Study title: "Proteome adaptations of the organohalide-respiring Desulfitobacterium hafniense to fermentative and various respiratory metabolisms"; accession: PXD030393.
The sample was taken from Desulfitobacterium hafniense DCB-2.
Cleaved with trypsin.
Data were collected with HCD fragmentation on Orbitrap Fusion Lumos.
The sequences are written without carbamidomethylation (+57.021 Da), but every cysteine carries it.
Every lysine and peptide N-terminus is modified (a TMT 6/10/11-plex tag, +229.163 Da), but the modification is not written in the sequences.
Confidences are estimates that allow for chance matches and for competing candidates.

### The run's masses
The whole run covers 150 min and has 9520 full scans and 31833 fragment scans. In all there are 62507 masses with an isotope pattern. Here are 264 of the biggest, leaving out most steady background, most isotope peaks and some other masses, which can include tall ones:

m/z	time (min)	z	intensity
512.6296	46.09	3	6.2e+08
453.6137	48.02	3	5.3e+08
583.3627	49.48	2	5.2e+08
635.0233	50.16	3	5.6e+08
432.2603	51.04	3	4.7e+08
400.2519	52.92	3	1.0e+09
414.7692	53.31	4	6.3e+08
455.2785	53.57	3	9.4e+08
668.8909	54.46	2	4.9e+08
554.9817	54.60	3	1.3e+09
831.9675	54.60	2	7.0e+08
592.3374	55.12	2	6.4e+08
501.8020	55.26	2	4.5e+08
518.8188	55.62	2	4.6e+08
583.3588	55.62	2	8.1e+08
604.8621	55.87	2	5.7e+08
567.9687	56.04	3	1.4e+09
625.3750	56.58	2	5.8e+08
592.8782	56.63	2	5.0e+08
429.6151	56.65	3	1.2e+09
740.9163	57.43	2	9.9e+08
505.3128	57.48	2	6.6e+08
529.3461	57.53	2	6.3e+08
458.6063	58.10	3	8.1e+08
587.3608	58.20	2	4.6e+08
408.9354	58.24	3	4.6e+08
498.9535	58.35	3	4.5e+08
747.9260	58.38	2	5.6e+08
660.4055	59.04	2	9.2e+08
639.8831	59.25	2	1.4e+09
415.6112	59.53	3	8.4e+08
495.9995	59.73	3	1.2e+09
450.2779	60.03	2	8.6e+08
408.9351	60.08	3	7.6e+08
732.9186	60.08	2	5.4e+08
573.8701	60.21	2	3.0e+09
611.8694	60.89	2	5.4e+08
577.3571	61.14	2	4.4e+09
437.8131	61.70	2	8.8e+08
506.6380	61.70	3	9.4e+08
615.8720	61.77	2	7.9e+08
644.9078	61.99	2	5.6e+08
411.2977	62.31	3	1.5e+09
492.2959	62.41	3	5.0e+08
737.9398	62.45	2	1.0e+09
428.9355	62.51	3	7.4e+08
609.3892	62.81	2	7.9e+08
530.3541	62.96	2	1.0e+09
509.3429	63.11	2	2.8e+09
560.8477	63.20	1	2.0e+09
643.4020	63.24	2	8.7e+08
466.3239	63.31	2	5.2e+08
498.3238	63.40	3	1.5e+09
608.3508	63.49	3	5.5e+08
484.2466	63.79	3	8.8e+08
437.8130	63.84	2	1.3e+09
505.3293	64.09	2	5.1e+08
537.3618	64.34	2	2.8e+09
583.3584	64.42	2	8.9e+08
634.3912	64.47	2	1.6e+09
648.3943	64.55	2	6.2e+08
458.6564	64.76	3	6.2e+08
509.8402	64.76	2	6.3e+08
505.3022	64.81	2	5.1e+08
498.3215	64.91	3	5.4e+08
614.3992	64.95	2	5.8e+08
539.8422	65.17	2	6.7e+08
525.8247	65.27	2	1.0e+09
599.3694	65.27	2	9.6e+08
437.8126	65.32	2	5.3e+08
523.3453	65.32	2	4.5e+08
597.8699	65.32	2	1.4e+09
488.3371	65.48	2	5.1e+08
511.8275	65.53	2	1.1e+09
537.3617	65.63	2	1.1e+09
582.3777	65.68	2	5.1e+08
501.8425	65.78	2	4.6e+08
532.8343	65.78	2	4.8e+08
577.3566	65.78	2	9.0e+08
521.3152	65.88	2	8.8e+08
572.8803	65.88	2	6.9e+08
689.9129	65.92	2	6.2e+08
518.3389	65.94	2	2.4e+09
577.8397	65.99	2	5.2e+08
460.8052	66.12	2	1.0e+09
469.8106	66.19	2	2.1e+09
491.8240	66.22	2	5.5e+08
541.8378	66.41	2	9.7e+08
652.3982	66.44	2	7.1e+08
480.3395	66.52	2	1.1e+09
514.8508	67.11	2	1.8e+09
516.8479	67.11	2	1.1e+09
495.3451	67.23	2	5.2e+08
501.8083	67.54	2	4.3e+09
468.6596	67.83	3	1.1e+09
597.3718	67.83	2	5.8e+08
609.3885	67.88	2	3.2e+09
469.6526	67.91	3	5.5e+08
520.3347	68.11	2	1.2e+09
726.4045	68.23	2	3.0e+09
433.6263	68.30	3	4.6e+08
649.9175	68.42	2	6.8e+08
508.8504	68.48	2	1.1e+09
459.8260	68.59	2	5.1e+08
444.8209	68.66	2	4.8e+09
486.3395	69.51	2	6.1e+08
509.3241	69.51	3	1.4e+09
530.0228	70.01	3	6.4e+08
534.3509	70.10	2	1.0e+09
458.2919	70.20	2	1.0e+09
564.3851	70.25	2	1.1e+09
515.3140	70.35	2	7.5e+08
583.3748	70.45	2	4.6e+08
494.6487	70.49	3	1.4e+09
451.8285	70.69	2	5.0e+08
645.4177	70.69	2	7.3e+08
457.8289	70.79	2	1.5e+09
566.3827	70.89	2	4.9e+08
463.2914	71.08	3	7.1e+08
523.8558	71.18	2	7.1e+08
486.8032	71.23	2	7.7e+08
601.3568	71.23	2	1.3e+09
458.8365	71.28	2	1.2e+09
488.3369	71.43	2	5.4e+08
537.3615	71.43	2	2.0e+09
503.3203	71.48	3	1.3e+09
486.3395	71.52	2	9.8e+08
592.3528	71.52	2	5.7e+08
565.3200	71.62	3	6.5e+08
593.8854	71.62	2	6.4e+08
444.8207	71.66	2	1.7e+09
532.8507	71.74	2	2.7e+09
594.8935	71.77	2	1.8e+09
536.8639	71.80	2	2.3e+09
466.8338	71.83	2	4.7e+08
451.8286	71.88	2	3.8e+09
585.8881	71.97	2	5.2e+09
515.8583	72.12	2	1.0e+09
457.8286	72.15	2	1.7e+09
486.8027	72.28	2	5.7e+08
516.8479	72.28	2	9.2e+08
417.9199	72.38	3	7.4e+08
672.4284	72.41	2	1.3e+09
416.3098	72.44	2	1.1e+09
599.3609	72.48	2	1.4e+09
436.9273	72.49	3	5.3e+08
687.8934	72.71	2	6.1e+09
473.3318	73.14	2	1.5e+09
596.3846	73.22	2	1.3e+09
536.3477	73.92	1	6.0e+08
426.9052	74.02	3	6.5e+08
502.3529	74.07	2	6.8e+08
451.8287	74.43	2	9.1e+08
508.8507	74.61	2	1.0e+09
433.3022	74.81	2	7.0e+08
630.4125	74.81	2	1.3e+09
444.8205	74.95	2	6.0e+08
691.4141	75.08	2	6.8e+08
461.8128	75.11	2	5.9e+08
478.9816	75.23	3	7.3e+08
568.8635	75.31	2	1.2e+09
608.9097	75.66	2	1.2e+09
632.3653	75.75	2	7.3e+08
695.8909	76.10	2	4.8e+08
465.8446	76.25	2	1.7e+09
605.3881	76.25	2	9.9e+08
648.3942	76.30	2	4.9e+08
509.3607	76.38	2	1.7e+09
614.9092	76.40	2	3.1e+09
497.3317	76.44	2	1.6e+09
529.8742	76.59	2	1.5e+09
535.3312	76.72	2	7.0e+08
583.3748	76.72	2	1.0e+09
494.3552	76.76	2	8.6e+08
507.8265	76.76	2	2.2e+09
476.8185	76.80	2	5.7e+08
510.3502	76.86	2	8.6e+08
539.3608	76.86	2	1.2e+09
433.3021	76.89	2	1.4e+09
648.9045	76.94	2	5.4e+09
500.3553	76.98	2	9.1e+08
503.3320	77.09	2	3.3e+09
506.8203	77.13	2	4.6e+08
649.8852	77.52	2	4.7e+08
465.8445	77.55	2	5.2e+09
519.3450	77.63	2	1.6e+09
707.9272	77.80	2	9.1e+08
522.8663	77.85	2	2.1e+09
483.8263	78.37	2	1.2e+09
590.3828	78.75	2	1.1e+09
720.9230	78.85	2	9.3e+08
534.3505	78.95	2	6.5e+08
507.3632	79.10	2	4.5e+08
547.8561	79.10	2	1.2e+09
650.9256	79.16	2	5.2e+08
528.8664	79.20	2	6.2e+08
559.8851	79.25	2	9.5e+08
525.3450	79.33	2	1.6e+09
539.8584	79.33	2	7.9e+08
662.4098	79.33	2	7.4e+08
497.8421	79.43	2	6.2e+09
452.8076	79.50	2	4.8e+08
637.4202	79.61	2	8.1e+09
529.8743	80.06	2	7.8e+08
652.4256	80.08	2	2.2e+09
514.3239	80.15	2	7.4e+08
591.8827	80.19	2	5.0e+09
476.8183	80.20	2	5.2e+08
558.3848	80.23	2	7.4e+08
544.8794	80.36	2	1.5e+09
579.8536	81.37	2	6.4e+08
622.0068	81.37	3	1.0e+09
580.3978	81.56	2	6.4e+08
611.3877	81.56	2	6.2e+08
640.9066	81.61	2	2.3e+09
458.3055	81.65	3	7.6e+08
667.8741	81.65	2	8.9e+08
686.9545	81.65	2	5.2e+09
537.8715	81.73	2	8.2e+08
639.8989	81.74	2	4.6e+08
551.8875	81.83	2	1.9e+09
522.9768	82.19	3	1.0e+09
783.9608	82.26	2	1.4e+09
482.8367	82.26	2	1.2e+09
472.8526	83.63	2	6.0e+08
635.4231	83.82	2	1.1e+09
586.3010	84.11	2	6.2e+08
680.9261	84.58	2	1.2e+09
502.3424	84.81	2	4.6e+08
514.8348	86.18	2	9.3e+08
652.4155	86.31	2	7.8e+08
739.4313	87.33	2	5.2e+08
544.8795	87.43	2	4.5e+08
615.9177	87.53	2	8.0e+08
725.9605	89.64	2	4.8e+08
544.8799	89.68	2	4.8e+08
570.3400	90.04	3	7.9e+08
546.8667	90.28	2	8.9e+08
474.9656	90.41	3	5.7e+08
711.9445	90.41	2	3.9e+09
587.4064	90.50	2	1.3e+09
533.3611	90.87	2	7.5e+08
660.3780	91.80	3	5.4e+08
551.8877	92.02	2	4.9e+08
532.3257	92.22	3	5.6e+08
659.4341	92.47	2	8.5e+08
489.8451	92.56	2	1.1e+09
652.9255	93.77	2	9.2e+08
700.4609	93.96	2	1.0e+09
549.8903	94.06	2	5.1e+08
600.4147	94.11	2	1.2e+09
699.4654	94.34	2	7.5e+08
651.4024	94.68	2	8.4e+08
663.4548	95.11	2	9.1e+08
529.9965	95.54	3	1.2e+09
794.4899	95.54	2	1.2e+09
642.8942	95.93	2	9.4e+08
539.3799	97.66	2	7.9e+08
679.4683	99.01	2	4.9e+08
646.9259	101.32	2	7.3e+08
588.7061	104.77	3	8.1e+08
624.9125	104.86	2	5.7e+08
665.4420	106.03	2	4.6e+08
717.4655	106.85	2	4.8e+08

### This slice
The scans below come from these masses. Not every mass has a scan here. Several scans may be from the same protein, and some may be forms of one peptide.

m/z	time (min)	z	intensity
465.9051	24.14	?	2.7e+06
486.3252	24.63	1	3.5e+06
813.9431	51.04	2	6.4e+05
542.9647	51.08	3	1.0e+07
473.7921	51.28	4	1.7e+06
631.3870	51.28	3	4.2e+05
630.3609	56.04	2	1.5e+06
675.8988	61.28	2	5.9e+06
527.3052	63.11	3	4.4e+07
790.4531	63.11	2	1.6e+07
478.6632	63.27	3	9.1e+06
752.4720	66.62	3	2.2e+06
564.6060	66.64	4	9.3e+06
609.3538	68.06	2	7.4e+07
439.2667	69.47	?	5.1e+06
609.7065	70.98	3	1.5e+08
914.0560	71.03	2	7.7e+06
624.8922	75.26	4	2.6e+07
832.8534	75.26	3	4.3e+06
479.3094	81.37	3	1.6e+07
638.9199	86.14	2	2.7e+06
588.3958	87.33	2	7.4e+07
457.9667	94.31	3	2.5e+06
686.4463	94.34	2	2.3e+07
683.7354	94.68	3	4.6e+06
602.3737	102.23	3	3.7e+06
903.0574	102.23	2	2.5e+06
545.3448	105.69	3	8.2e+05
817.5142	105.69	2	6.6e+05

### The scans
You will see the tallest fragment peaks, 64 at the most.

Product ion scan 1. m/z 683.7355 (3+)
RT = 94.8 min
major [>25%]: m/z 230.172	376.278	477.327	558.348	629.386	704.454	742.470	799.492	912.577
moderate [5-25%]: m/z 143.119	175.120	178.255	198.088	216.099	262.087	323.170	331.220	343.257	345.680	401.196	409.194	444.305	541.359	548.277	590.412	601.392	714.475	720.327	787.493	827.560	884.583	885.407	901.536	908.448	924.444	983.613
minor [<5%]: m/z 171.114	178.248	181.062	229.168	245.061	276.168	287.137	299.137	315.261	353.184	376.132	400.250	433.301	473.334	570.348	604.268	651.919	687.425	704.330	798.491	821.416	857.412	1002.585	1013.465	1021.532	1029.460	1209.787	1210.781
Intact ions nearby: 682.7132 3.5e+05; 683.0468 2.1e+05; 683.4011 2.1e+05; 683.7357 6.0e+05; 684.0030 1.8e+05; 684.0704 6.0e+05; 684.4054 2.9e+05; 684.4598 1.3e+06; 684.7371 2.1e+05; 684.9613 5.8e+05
Possible identities:
1) LTNAIGIATNM(+15.99)NITK	near certain
Source protein: Transcriptional regulator, MarR family (Dhaf_0508, B8FU26)
Ions assigned: 143.119 (int IG-CO), 171.114 (int IG), 198.088 (int TN-H2O), 216.099 (int TN), 230.172 (whole tag), 262.087 (int NM(+15.99)), 287.137 (int TNA), 315.261 (a1), 343.257 (b1), 376.132 (int NM(+15.99)N), 376.278 (y1), 444.305 (b2), 477.327 (y2), 558.348 (b3), 590.412 (y3), 601.392 (a4), 629.386 (b4), 687.425 (y4-NH3), 704.454 (y4), 714.475 (a5), 742.470 (b5), 787.493 (y5-CH4SO), 799.492 (b6), 884.583 (a7), 901.536 (y6-CH4SO), 912.577 (b7), 983.613 (b8), 1002.585 (y7-CH4SO)

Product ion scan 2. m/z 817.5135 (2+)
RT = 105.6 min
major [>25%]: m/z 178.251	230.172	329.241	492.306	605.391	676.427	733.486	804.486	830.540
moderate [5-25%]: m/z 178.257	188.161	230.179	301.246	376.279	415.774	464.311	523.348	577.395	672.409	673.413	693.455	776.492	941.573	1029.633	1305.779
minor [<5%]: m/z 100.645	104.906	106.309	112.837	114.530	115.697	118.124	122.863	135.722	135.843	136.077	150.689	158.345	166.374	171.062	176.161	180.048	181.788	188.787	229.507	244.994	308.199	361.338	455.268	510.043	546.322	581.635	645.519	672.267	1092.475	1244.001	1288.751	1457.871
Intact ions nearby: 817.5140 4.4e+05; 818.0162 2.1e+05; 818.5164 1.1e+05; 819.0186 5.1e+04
Possible identities:
1) VYIAQPPLFK	near certain
Source protein: DNA gyrase subunit B (gyrB, B8FXX0)
Ions assigned: 136.077 (Y immonium), 230.172 (whole tag), 301.246 (a1), 308.199 (int PPL), 329.241 (b1), 376.279 (y1), 415.774 (y5++), 455.268 (int PPLF), 464.311 (a2), 492.306 (b2), 523.348 (y2), 577.395 (a3), 605.391 (b3), 676.427 (b4), 733.486 (y4), 776.492 (a5), 804.486 (b5), 830.540 (y5), 941.573 (y6-NH3), 1029.633 (y7), 1288.751 (y9-NH3), 1305.779 (y9)

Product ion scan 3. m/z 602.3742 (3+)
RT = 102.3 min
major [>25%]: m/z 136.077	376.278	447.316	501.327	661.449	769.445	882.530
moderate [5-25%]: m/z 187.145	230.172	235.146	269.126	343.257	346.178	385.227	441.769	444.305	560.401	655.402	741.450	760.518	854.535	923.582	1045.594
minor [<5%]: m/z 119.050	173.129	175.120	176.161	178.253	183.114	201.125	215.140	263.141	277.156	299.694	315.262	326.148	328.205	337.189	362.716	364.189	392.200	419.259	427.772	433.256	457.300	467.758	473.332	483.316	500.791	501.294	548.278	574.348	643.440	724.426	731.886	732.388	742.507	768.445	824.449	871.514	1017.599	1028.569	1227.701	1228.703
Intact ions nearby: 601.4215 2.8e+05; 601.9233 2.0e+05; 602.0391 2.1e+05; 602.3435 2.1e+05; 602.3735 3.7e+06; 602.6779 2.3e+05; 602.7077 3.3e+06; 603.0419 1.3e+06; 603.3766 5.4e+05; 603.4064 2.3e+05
Possible identities:
1) ITGPGNIYVTLAK	near certain
Source protein: Histidinol dehydrogenase (hisD, B8FP19)
Ions assigned: 136.077 (Y immonium), 173.129 (int VT-CO), 183.114 (int VT-H2O), 187.145 (int TL-CO), 201.125 (int VT), 215.140 (int TL), 230.172 (whole tag), 235.146 (int YV-CO), 263.141 (int YV), 269.126 (int PGN), 277.156 (int IY), 315.262 (a1), 326.148 (int GPGN), 343.257 (b1), 346.178 (int YVT-H2O), 364.189 (int YVT), 376.278 (y1), 444.305 (b2), 447.316 (y2), 473.332 (a3), 483.316 (b3-H2O), 501.327 (b3), 560.401 (y3), 643.440 (y4-H2O), 655.402 (b5), 661.449 (y4), 741.450 (a6), 742.507 (y5-H2O), 760.518 (y5), 769.445 (b6), 854.535 (a7), 882.530 (b7), 923.582 (y6), 1017.599 (a8), 1028.569 (b8-NH3), 1045.594 (b8), 1227.701 (b10-H2O), 1228.703 (b10-H2O iso1)

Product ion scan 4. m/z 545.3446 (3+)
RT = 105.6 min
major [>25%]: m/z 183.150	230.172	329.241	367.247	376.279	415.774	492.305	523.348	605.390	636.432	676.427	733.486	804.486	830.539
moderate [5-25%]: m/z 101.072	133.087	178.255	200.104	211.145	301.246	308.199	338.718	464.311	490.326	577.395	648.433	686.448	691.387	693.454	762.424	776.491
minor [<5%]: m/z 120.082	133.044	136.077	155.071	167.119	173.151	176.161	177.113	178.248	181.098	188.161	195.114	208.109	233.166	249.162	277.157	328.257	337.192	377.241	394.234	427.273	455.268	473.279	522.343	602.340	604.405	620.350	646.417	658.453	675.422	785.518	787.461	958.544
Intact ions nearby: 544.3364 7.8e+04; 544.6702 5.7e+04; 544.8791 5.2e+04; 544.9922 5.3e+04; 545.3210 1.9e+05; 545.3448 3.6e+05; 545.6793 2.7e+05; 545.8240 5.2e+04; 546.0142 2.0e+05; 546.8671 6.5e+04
Same neutral mass as scan 2, at another charge and at about the same time. Shared peaks include scan 2's b3, b4, b5, y1, y2, y4, y5 and y5++.
Possible identities:
1) VYIAQPPLFK	near certain
Source protein: DNA gyrase subunit B (gyrB, B8FXX0)
Ions assigned: 101.072 (Q immonium), 120.082 (F immonium), 136.077 (Y immonium), 167.119 (int PP-CO), 183.150 (int PL-CO), 195.114 (int PP), 200.104 (int AQ), 211.145 (int PL), 230.172 (whole tag), 249.162 (int YI-CO), 277.157 (int YI), 301.246 (a1), 308.199 (int PPL), 329.241 (b1), 367.247 (y4++), 376.279 (y1), 415.774 (y5++), 455.268 (int PPLF), 464.311 (a2), 492.305 (b2), 523.348 (y2), 577.395 (a3), 605.390 (b3), 636.432 (y3), 648.433 (a4), 676.427 (b4), 733.486 (y4), 776.491 (a5), 787.461 (b5-NH3), 804.486 (b5), 830.539 (y5)

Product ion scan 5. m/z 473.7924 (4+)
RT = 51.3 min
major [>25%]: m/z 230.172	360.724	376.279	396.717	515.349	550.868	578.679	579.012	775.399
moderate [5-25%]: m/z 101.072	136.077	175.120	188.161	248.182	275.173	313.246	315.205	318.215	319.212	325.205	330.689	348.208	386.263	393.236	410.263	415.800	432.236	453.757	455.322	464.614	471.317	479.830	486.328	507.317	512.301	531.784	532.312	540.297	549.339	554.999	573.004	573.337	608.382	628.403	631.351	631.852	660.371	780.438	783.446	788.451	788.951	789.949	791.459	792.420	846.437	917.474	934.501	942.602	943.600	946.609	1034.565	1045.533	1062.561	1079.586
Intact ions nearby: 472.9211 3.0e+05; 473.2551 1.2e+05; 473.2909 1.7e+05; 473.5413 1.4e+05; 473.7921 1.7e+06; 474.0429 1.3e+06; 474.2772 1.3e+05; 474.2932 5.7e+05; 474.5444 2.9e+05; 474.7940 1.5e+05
Possible identities:
1) YRQDAAQKPK	near certain
Source protein: Uncharacterized protein (Dhaf_0629, B8FV49)
Ions assigned: 101.072 (Q immonium), 136.077 (Y immonium), 230.172 (whole tag), 275.173 (b2++), 330.689 (b3-NH3++), 376.279 (y1), 393.236 (b1), 396.717 (b4++), 415.800 (y3++), 432.236 (b5++), 455.322 (y2-H2O), 471.317 (y4-NH3++), 479.830 (y4++), 486.328 (int QK), 515.349 (y5++), 531.784 (b7++), 532.312 (b2-NH3), 549.339 (b2), 550.868 (y6++), 608.382 (y7++), 628.403 (int AAQK), 660.371 (b3-NH3), 775.399 (b4-NH3), 792.420 (b4), 846.437 (b5-NH3), 917.474 (b6-NH3), 934.501 (b6), 1034.565 (a7), 1045.533 (b7-NH3), 1062.561 (b7)

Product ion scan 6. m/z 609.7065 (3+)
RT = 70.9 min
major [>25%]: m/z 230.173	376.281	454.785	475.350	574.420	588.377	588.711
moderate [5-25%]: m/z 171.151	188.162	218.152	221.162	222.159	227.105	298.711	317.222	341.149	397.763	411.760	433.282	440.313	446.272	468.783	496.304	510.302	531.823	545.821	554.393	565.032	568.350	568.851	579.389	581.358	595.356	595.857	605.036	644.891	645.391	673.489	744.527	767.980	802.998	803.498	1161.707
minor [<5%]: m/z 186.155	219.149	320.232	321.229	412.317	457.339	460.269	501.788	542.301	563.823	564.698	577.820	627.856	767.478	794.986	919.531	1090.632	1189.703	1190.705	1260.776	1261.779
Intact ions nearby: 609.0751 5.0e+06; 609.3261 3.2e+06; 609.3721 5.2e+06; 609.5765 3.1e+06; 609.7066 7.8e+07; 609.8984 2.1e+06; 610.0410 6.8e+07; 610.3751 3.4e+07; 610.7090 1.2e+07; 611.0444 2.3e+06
Possible identities:
1) PLRPENM(+15.99)AVVVK	near certain
Source protein: Electron-transferring-flavoprotein dehydrogenase (Dhaf_2774, B8FX79)
Ions assigned: 230.173 (whole tag), 298.711 (b3++), 341.149 (int PEN), 376.281 (y1), 411.760 (b5++), 412.317 (a2), 440.313 (b2), 457.339 (y2-H2O), 460.269 (b6-NH3++), 468.783 (b6++), 475.350 (y2), 542.301 (b7++), 574.420 (y3), 577.820 (b8++), 579.389 (b3-NH3), 588.377 (precursor-CH4SO+++), 673.489 (y4), 744.527 (y5), 919.531 (b6-NH3), 1090.632 (b8-CH4SO), 1189.703 (b9-CH4SO), 1190.705 (b9-CH4SO iso1)

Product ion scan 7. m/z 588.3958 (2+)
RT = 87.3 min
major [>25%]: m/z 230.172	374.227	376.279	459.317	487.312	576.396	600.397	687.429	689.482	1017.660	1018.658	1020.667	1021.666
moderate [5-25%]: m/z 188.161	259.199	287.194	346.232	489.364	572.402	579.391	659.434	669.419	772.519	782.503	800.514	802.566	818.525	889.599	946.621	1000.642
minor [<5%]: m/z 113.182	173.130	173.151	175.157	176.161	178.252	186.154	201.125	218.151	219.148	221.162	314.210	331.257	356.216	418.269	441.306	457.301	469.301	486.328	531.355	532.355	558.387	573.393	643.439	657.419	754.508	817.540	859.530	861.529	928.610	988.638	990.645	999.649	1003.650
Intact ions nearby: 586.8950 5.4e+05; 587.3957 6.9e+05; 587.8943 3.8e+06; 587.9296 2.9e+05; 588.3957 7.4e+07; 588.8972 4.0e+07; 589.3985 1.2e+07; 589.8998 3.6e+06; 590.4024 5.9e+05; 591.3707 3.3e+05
Possible identities:
1) GSILSIK	near certain
Source protein: Binding-protein-dependent transport systems inner membrane component (Dhaf_0455, B8G1Z9)
Ions assigned: 173.130 (int SI-CO), 201.125 (int SI), 230.172 (whole tag), 259.199 (a1), 287.194 (b1), 314.210 (int SIL), 346.232 (a2), 356.216 (b2-H2O), 374.227 (b2), 376.279 (y1), 459.317 (a3), 469.301 (b3-H2O), 487.312 (b3), 489.364 (y2), 558.387 (y3-H2O), 572.402 (a4), 576.396 (y3), 579.391 (precursor-H2O++), 600.397 (b4), 659.434 (a5), 669.419 (b5-H2O), 687.429 (b5), 689.482 (y4), 772.519 (a6), 782.503 (b6-H2O), 800.514 (b6), 802.566 (y5), 889.599 (y6)

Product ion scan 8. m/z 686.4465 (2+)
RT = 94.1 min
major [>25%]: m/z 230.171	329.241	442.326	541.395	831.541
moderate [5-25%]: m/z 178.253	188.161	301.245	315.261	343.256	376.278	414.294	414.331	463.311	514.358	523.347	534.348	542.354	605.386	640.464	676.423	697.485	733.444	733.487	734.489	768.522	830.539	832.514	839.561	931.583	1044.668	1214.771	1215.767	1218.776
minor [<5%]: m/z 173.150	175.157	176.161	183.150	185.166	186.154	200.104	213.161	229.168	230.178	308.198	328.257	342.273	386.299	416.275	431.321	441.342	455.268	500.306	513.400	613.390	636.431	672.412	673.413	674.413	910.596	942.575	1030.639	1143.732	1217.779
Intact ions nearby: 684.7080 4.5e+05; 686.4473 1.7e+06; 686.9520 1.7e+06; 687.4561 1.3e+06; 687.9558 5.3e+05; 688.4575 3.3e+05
Relative to scan 4, this peptide measures about 262.13 Da lighter. Shared peaks include scan 4's y1, y2, y3, y4 and y5. Moved by the same mass: that scan's b3 to 343.256 (b1 here), b4 to 414.294 (b2 here), b5 to 542.354 (b3 here).
Possible identities:
1) IAQPPLFK	near certain
Source protein: DNA gyrase subunit B (gyrB, B8FXX0)
Ions assigned: 230.171 (whole tag), 308.198 (int PPL), 315.261 (a1), 343.256 (b1), 376.278 (y1), 386.299 (a2), 414.294 (b2), 455.268 (int PPLF), 514.358 (a3), 523.347 (y2), 542.354 (b3), 636.431 (y3), 733.487 (y4), 830.539 (y5), 831.541 (b6-H2O), 832.514 (b6-NH3)

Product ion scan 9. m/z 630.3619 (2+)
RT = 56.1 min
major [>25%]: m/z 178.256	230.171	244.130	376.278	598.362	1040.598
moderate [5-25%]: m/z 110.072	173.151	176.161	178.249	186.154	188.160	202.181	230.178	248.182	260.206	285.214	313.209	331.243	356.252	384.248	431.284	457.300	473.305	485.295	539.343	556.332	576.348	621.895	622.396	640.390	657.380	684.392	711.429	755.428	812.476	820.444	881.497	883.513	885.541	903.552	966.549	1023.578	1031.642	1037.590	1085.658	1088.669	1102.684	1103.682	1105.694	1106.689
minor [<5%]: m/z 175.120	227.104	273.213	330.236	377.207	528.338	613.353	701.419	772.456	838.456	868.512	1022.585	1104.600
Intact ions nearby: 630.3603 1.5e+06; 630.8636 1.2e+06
Possible identities:
1) M(+15.99)ATATYK	very likely
Source protein: Radical SAM domain protein (Dhaf_1926, B8FR51)
Ions assigned: 230.171 (whole tag), 376.278 (y1), 377.207 (b1), 384.248 (b2-CH4SO), 485.295 (b3-CH4SO), 539.343 (y2), 556.332 (b4-CH4SO), 598.362 (precursor-CH4SO++), 640.390 (y3), 657.380 (b5-CH4SO), 711.429 (y4), 812.476 (y5), 820.444 (b6-CH4SO), 883.513 (y6)

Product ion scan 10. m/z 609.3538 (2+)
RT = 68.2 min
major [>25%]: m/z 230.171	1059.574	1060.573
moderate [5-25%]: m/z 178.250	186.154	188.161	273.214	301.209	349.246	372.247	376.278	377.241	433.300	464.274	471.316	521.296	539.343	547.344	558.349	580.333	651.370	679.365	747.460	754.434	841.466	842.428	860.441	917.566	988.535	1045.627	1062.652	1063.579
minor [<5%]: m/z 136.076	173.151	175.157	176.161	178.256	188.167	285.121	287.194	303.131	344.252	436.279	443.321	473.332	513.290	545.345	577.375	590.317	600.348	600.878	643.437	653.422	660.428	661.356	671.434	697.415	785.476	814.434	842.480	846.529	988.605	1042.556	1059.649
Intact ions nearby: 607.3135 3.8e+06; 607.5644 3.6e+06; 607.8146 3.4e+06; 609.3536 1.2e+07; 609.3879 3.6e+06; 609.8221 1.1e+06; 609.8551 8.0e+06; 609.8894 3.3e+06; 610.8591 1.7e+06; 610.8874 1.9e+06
Possible identities:
1) FSGSAYK	near certain
Source protein: DNA gyrase subunit B (gyrB, B8FXX0)
Ions assigned: 136.076 (Y immonium), 230.171 (whole tag), 303.131 (int SGSA), 349.246 (a1), 376.278 (y1), 377.241 (b1), 436.279 (a2), 464.274 (b2), 521.296 (b3), 539.343 (y2), 590.317 (b4-H2O), 600.348 (precursor-H2O++), 651.370 (a5), 661.356 (b5-H2O), 679.365 (b5), 697.415 (y4), 754.434 (y5), 814.434 (a6), 841.466 (y6), 842.428 (b6)
Probably mixed in: AAVSLNGK [z=2] - 372.247 (b2), 433.300 (y2), 471.316 (b3), 547.344 (y3), 558.349 (b4), 660.428 (y4), 671.434 (b5), 747.460 (y5), 785.476 (b6), 846.529 (y6), 917.566 (y7)

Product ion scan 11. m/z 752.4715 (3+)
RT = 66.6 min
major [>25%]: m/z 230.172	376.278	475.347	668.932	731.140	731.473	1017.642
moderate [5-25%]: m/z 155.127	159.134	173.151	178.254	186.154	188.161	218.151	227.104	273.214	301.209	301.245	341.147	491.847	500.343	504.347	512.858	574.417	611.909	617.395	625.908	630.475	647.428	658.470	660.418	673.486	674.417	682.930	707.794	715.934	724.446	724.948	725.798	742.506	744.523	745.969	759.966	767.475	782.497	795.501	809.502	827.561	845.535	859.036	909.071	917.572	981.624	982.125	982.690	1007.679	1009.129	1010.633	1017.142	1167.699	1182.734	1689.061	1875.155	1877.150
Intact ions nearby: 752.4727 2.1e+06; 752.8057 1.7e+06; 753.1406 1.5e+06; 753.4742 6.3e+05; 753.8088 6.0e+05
Against scan 6, the neutral mass is about 428.29 Da heavier. Shared peaks include that scan's y1, y2, y3, y4 and y5. Shifted by that mass, divided by the ion's charge: that scan's b3++ to 512.858 (b5++ here), b5++ to 625.908 (b7++ here), b6++ to 682.930 (b8++ here).
Possible identities:
1) AKPLRPENM(+15.99)AVVVK	near certain
Source protein: Electron-transferring-flavoprotein dehydrogenase (Dhaf_2774, B8FX79)
Ions assigned: 230.172 (whole tag), 273.214 (a1), 301.209 (b1), 341.147 (int PEN), 376.278 (y1), 475.347 (y2), 504.347 (b5-NH3++), 512.858 (b5++), 574.417 (y3), 617.395 (b7-NH3++), 625.908 (b7++), 630.475 (a2), 658.470 (b2), 673.486 (y4), 674.417 (b8-NH3++), 682.930 (b8++), 731.140 (precursor-CH4SO+++), 731.473 (precursor-CH4SO+++ iso1), 744.523 (y5), 827.561 (y6-CH4SO), 1007.679 (b5-NH3), 1167.699 (y9-CH4SO)

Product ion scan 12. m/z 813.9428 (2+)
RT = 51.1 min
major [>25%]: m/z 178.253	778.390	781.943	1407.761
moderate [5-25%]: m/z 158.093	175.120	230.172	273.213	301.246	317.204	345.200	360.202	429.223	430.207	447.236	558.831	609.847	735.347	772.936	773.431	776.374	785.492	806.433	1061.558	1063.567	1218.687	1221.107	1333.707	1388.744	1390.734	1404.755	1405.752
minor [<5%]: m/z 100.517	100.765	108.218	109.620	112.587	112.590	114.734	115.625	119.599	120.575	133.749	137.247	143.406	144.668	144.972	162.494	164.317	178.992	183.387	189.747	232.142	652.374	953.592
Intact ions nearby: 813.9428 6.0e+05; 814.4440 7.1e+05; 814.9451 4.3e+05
Possible identities:
1) DM(+15.99)KPAYSGAGR	near certain
Source protein: Radical SAM domain protein (Dhaf_1926, B8FR51)
Ions assigned: 158.093 (y1-NH3), 175.120 (y1), 230.172 (whole tag), 232.142 (y2), 317.204 (a1), 345.200 (b1), 360.202 (y4), 429.223 (y5-H2O), 430.207 (y5-NH3), 447.236 (y5), 778.390 (y8), 781.943 (precursor-CH4SO++), 785.492 (b3-CH4SO), 953.592 (b5-CH4SO), 1218.687 (y10-CH4SO)

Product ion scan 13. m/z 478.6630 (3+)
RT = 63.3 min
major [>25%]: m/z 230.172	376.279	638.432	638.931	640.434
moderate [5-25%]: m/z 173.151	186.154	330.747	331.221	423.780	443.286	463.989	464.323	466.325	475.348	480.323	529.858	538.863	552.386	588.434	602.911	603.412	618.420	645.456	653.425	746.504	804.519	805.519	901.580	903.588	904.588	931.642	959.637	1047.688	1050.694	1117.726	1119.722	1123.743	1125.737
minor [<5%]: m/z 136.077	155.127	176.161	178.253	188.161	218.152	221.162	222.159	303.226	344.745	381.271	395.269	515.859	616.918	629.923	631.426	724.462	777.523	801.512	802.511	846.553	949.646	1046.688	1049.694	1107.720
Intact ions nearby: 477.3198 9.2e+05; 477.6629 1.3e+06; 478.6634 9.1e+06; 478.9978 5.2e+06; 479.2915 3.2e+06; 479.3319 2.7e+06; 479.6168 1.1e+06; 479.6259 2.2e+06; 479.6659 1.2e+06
Possible identities:
1) TKTGLVK	near certain
Source protein: Electron-transferring-flavoprotein dehydrogenase (Dhaf_2774, B8FX79)
Ions assigned: 230.172 (whole tag), 303.226 (a1), 331.221 (b1), 344.745 (b2++), 376.279 (y1), 395.269 (b3++), 423.780 (b4++), 475.348 (y2), 480.323 (b5++), 529.858 (b6++), 552.386 (y6++), 588.434 (y3), 645.456 (y4), 746.504 (y5), 846.553 (b4), 931.642 (a5), 959.637 (b5)

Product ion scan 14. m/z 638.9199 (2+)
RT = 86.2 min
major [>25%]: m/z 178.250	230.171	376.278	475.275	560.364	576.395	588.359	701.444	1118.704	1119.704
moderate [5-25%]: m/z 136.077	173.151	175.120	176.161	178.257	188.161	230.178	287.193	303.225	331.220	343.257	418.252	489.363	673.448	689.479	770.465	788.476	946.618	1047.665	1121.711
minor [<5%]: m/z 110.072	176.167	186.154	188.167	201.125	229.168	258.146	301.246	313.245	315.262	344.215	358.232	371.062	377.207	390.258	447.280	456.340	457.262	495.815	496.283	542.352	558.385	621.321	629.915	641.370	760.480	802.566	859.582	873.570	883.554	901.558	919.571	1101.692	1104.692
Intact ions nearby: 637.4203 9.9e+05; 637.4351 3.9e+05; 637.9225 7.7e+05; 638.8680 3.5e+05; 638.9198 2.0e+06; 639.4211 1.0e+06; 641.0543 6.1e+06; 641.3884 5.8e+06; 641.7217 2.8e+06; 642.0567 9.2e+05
Possible identities:
1) STGLLSIK	likely
Ions assigned: 230.171 (whole tag), 376.278 (y1), 390.258 (a2), 418.252 (b2), 447.280 (a3), 457.262 (b3-H2O), 475.275 (b3), 489.363 (y2), 558.385 (y3-H2O), 560.364 (a4), 576.395 (y3), 588.359 (b4), 629.915 (precursor-H2O++), 673.448 (a5), 689.479 (y4), 701.444 (b5), 760.480 (a6), 770.465 (b6-H2O), 788.476 (b6), 802.566 (y5), 859.582 (y6), 873.570 (a7), 883.554 (b7-H2O), 901.558 (b7)

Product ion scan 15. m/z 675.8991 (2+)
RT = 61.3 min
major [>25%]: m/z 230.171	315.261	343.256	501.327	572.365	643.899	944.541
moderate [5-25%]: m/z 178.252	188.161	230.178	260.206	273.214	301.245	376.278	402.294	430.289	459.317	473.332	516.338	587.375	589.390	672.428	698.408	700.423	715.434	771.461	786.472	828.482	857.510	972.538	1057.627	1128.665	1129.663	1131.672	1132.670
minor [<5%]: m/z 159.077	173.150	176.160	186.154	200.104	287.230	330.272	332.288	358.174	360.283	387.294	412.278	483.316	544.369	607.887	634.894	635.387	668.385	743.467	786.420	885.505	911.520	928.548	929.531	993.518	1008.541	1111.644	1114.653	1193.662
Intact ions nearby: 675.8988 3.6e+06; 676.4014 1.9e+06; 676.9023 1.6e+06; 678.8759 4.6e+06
Possible identities:
1) ISAAQAGM(+15.99)K	near certain
Source protein: Electron-transferring-flavoprotein dehydrogenase (Dhaf_2774, B8FX79)
Ions assigned: 230.171 (whole tag), 315.261 (a1), 343.256 (b1), 358.174 (int SAAQ), 376.278 (y1), 402.294 (a2), 412.278 (b2-H2O), 430.289 (b2), 459.317 (y2-CH4SO), 473.332 (a3), 483.316 (b3-H2O), 501.327 (b3), 516.338 (y3-CH4SO), 544.369 (a4), 572.365 (b4), 587.375 (y4-CH4SO), 643.899 (precursor-CH4SO++), 672.428 (a5), 700.423 (b5), 715.434 (y5-CH4SO), 743.467 (a6), 771.461 (b6), 786.472 (y6-CH4SO), 828.482 (b7), 857.510 (y7-CH4SO), 911.520 (b8-CH4SO), 944.541 (y8-CH4SO), 1008.541 (y8)

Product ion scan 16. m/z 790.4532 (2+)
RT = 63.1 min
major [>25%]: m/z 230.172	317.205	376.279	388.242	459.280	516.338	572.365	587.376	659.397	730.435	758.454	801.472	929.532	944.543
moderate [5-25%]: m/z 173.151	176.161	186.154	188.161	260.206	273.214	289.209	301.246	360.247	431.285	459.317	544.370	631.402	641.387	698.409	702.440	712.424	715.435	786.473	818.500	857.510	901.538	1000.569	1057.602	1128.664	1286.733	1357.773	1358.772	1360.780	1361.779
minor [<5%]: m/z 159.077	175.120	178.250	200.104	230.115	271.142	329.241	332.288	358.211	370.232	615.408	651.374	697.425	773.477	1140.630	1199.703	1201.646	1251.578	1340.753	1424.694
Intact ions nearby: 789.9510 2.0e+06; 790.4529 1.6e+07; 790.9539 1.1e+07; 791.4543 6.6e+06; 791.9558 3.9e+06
Relative to scan 15, the neutral mass is about 229.11 Da heavier. Shared peaks include that scan's y1. Moved by the same mass: that scan's b1 to 572.365 (b4 here), b2 to 659.397 (b5 here), b3 to 730.435 (b6 here), b4 to 801.472 (b7 here), b5 to 929.532 (b8 here).
Possible identities:
1) SAAISAAQAGM(+15.99)K	near certain
Source protein: Electron-transferring-flavoprotein dehydrogenase (Dhaf_2774, B8FX79)
Ions assigned: 159.077 (int SA), 200.104 (int AQ), 230.115 (int SAA), 230.172 (whole tag), 271.142 (int AAQ), 289.209 (a1), 317.205 (b1), 360.247 (a2), 370.232 (b2-H2O), 376.279 (y1), 388.242 (b2), 431.285 (a3), 459.280 (b3), 459.317 (y2-CH4SO), 516.338 (y3-CH4SO), 544.370 (a4), 572.365 (b4), 587.376 (y4-CH4SO), 631.402 (a5), 641.387 (b5-H2O), 651.374 (y4), 659.397 (b5), 702.440 (a6), 712.424 (b6-H2O), 715.435 (y5-CH4SO), 730.435 (b6), 758.454 (precursor-CH4SO++), 773.477 (a7), 786.473 (y6-CH4SO), 801.472 (b7), 857.510 (y7-CH4SO), 901.538 (a8), 929.532 (b8), 944.543 (y8-CH4SO), 1000.569 (b9), 1128.664 (y10-CH4SO), 1140.630 (b11-CH4SO), 1199.703 (y11-CH4SO)

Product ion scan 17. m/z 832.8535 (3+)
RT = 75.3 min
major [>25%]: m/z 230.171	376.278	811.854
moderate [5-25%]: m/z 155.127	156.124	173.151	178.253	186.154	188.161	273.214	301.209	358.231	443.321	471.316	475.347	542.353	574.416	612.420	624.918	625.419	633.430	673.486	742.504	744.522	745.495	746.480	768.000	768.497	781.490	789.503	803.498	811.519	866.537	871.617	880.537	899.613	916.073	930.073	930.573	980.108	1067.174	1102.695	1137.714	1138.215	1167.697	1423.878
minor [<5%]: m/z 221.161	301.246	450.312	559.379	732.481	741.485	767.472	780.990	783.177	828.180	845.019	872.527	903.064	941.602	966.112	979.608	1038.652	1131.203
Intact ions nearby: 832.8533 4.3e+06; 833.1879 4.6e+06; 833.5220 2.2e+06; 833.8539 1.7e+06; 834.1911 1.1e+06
Compared with scan 11, the neutral mass is about 241.15 Da heavier. Recurring here: that scan's b1, y1, y2, y3, y4 and y5. Shifted by that mass, divided by the ion's charge: that scan's b2 to 899.613 (b5 here), b5++ to 633.430 (b8++ here), b7++ to 746.480 (b10++ here), b8++ to 803.498 (b11++ here).
Possible identities:
1) AGLAKPLRPENM(+15.99)AVVVK	near certain
Source protein: Electron-transferring-flavoprotein dehydrogenase (Dhaf_2774, B8FX79)
Ions assigned: 230.171 (whole tag), 273.214 (a1), 301.209 (b1), 358.231 (b2), 376.278 (y1), 443.321 (a3), 450.312 (b5++), 471.316 (b3), 475.347 (y2), 542.353 (b4), 574.416 (y3), 624.918 (b8-NH3++), 625.419 (b8-NH3++ iso1), 633.430 (b8++), 673.486 (y4), 744.522 (y5), 746.480 (b10++), 803.498 (b11++), 811.519 (precursor-CH4SO+++), 811.854 (precursor-CH4SO+++ iso1), 871.617 (a5), 899.613 (b5), 941.602 (y7-CH4SO), 1167.697 (y9-CH4SO)

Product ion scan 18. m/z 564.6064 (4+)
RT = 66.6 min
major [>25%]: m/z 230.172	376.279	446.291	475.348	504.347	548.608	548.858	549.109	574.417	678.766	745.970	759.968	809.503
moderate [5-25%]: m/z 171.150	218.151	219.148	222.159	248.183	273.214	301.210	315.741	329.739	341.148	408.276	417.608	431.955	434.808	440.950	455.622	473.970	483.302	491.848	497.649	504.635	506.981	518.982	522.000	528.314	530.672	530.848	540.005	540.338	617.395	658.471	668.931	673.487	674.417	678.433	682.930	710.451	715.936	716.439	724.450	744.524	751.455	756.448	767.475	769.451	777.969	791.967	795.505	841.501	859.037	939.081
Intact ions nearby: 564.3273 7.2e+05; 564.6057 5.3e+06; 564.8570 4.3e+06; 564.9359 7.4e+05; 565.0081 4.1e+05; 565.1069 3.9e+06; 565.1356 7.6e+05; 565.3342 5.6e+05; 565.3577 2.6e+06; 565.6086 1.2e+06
The same neutral mass as scan 11, in a different charge state and at about the same time. Shared peaks include scan 11's b1, b2, b8++, y1, y2, y3, y4 and y5.
Possible identities:
1) AKPLRPENM(+15.99)AVVVK	near certain
Source protein: Electron-transferring-flavoprotein dehydrogenase (Dhaf_2774, B8FX79)
Ions assigned: 230.172 (whole tag), 273.214 (a1), 301.210 (b1), 329.739 (b2++), 341.148 (int PEN), 376.279 (y1), 417.608 (b7+++), 434.808 (b4++), 455.622 (b8+++), 475.348 (y2), 504.347 (b5-NH3++), 504.635 (b9+++), 528.314 (b10+++), 548.608 (precursor-CH4SO++++), 548.858 (precursor-CH4SO++++ iso1), 549.109 (precursor-CH4SO++++ iso2), 574.417 (y3), 617.395 (b7-NH3++), 658.471 (b2), 673.487 (y4), 674.417 (b8-NH3++), 682.930 (b8++), 744.524 (y5), 756.448 (b9++), 791.967 (b10++), 841.501 (b11++)

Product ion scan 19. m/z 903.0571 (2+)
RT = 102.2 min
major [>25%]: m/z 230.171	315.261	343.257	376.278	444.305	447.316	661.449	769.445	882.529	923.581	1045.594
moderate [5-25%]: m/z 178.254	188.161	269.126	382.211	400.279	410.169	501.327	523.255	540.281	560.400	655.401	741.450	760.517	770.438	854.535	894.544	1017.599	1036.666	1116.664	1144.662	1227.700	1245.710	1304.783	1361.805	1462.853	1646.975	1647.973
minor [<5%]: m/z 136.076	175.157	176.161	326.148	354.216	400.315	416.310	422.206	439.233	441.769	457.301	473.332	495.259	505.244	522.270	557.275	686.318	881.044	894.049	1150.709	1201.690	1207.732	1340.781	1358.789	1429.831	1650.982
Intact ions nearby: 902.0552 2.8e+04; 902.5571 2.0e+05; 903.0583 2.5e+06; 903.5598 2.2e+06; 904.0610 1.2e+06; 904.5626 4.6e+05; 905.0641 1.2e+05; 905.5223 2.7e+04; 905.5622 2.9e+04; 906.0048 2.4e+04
Same neutral mass as scan 3, in a different charge state and at about the same time. The peaks in common include scan 3's b7, b8, y1, y2, y3, y4, y5 and y6.
Possible identities:
1) ITGPGNIYVTLAK	near certain
Source protein: Histidinol dehydrogenase (hisD, B8FP19)
Ions assigned: 136.076 (Y immonium), 230.171 (whole tag), 269.126 (int PGN), 315.261 (a1), 326.148 (int GPGN), 343.257 (b1), 376.278 (y1), 382.211 (int PGNI), 416.310 (a2), 444.305 (b2), 447.316 (y2), 473.332 (a3), 501.327 (b3), 560.400 (y3), 655.401 (b5), 661.449 (y4), 741.450 (a6), 760.517 (y5), 769.445 (b6), 854.535 (a7), 882.529 (b7), 894.049 (precursor-H2O++), 894.544 (precursor-NH3++), 923.581 (y6), 1017.599 (a8), 1036.666 (y7), 1045.594 (b8), 1116.664 (a9), 1144.662 (b9), 1150.709 (y8), 1207.732 (y9), 1227.700 (b10-H2O), 1245.710 (b10), 1304.783 (y10), 1340.781 (b11-H2O), 1358.789 (b11), 1361.805 (y11), 1429.831 (b12), 1462.853 (y12)

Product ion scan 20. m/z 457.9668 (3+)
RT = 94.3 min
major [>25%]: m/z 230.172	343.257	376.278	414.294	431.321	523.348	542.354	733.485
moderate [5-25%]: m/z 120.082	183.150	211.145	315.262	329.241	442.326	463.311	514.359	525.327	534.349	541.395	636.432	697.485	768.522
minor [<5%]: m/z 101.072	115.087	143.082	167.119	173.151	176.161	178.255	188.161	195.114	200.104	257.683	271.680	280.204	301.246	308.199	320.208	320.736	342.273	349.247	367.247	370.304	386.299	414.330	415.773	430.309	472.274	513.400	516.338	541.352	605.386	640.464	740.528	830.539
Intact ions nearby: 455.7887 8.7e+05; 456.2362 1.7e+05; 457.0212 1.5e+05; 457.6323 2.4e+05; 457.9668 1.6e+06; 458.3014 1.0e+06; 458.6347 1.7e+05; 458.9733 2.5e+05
The same neutral mass as scan 8, in a different charge state and at about the same time. Recurring here: that scan's b1, b2, b3, y1, y2, y3, y4 and y5.
Possible identities:
1) IAQPPLFK	near certain
Source protein: DNA gyrase subunit B (gyrB, B8FXX0)
Ions assigned: 101.072 (Q immonium), 120.082 (F immonium), 167.119 (int PP-CO), 183.150 (int PL-CO), 195.114 (int PP), 200.104 (int AQ), 211.145 (int PL), 230.172 (whole tag), 308.199 (int PPL), 315.262 (a1), 343.257 (b1), 367.247 (y4++), 376.278 (y1), 386.299 (a2), 414.294 (b2), 415.773 (y5++), 514.359 (a3), 523.348 (y2), 525.327 (b3-NH3), 542.354 (b3), 636.432 (y3), 733.485 (y4), 830.539 (y5)

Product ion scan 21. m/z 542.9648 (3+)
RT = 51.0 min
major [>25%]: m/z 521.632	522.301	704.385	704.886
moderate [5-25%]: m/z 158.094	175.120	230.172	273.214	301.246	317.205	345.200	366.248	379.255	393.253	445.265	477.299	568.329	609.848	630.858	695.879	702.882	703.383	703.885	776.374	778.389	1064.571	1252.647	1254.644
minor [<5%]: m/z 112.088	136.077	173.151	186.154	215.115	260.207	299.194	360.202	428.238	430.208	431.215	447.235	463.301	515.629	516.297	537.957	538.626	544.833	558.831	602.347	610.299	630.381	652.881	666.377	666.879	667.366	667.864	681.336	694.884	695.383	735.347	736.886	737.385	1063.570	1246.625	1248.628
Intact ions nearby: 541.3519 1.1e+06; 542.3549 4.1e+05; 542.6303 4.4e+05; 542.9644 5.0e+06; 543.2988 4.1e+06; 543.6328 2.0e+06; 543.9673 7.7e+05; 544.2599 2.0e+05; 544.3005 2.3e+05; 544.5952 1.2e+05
The same neutral mass as scan 12, at another charge and at about the same time. Shared peaks include that scan's b1, y1, y4, y5 and y8.
Possible identities:
1) DM(+15.99)KPAYSGAGR	near certain
Source protein: Radical SAM domain protein (Dhaf_1926, B8FR51)
Ions assigned: 112.088 (R-NH3 immonium), 136.077 (Y immonium), 158.094 (y1-NH3), 175.120 (y1), 215.115 (y2-NH3), 230.172 (whole tag), 317.205 (a1), 345.200 (b1), 360.202 (y4), 428.238 (b2-CH4SO), 430.208 (y5-NH3), 447.235 (y5), 521.632 (precursor-CH4SO+++), 568.329 (y9++), 610.299 (y6), 681.336 (y7), 778.389 (y8)

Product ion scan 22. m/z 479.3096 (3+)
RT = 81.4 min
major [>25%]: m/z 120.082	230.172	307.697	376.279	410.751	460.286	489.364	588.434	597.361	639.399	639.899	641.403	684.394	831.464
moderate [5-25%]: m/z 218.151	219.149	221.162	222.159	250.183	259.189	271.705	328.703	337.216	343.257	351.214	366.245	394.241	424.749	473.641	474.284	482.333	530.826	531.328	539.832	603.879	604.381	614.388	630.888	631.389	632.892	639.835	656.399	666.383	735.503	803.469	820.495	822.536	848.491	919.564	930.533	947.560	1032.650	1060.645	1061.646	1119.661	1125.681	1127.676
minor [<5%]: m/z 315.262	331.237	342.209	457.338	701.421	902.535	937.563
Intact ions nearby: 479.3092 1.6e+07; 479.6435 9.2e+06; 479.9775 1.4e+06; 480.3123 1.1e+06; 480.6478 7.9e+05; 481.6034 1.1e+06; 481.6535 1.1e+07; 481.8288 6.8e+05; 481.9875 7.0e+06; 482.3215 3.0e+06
Possible identities:
1) LRDSFVIK	near certain
Source protein: Electron-transferring-flavoprotein dehydrogenase (Dhaf_2774, B8FX79)
Ions assigned: 120.082 (F immonium), 230.172 (whole tag), 250.183 (b2++), 307.697 (b3++), 315.262 (a1), 342.209 (b4-H2O++), 343.257 (b1), 351.214 (b4++), 376.279 (y1), 424.749 (b5++), 474.284 (b6++), 482.333 (b2-NH3), 489.364 (y2), 530.826 (b7++), 531.328 (b7++ iso1), 588.434 (y3), 597.361 (b3-NH3), 614.388 (b3), 684.394 (b4-NH3), 701.421 (b4), 735.503 (y4), 820.495 (a5), 822.536 (y5), 831.464 (b5-NH3), 848.491 (b5), 919.564 (a6), 930.533 (b6-NH3), 937.563 (y6), 947.560 (b6), 1032.650 (a7), 1060.645 (b7), 1061.646 (b7 iso1)

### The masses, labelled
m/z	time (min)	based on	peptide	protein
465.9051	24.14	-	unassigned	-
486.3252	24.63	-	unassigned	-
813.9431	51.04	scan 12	DM(+15.99)KPAYSGAGR	Radical SAM domain protein (B8FR51)
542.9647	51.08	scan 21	DM(+15.99)KPAYSGAGR	Radical SAM domain protein (B8FR51)
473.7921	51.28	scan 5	YRQDAAQKPK	Uncharacterized protein (B8FV49)
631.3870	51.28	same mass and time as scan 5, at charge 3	YRQDAAQKPK	Uncharacterized protein (B8FV49)
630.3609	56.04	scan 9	M(+15.99)ATATYK	Radical SAM domain protein (B8FR51)
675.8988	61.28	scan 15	ISAAQAGM(+15.99)K	Electron-transferring-flavoprotein dehydrogenase (B8FX79)
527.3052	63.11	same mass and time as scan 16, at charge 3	SAAISAAQAGM(+15.99)K	Electron-transferring-flavoprotein dehydrogenase (B8FX79)
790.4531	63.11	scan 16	SAAISAAQAGM(+15.99)K	Electron-transferring-flavoprotein dehydrogenase (B8FX79)
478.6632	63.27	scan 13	TKTGLVK	Electron-transferring-flavoprotein dehydrogenase (B8FX79)
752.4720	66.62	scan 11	AKPLRPENM(+15.99)AVVVK	Electron-transferring-flavoprotein dehydrogenase (B8FX79)
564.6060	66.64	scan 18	AKPLRPENM(+15.99)AVVVK	Electron-transferring-flavoprotein dehydrogenase (B8FX79)
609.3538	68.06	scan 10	FSGSAYK	gyrB
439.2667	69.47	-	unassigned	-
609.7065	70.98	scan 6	PLRPENM(+15.99)AVVVK	Electron-transferring-flavoprotein dehydrogenase (B8FX79)
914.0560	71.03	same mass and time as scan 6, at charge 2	PLRPENM(+15.99)AVVVK	Electron-transferring-flavoprotein dehydrogenase (B8FX79)
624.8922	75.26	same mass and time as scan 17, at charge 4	AGLAKPLRPENM(+15.99)AVVVK	Electron-transferring-flavoprotein dehydrogenase (B8FX79)
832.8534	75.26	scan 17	AGLAKPLRPENM(+15.99)AVVVK	Electron-transferring-flavoprotein dehydrogenase (B8FX79)
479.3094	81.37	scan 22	LRDSFVIK	Electron-transferring-flavoprotein dehydrogenase (B8FX79)
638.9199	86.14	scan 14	STGLLSIK (uncertain)	-
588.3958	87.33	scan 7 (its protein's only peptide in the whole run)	GSILSIK	Binding-protein-dependent transport systems inner membrane component (B8G1Z9) (rests on one peptide)
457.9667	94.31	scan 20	IAQPPLFK	gyrB
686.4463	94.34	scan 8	IAQPPLFK	gyrB
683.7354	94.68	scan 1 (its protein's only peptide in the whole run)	LTNAIGIATNM(+15.99)NITK	Transcriptional regulator, MarR family (B8FU26) (rests on one peptide)
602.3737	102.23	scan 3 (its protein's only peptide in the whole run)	ITGPGNIYVTLAK	hisD (rests on one peptide)
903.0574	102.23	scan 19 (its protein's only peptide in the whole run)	ITGPGNIYVTLAK	hisD (rests on one peptide)
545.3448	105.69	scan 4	VYIAQPPLFK	gyrB
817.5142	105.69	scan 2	VYIAQPPLFK	gyrB

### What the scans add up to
- Scans 2, 4, 8, 10 and 20: 3 peptides of DNA gyrase subunit B (gyrB, B8FXX0). These scans cover residues 114-120 and 537-546 of its 644 residues.
- Scans 6, 11, 13, 15, 16, 17, 18 and 22: 7 peptides of Electron-transferring-flavoprotein dehydrogenase (Dhaf_2774, B8FX79). These scans cover residues 17-28, 170-186, 350-357 and 414-420 of its 430 residues.
- Scans 9, 12 and 21: 2 peptides of Radical SAM domain protein (Dhaf_1926, B8FR51). These scans cover residues 114-120 and 222-232 of its 334 residues.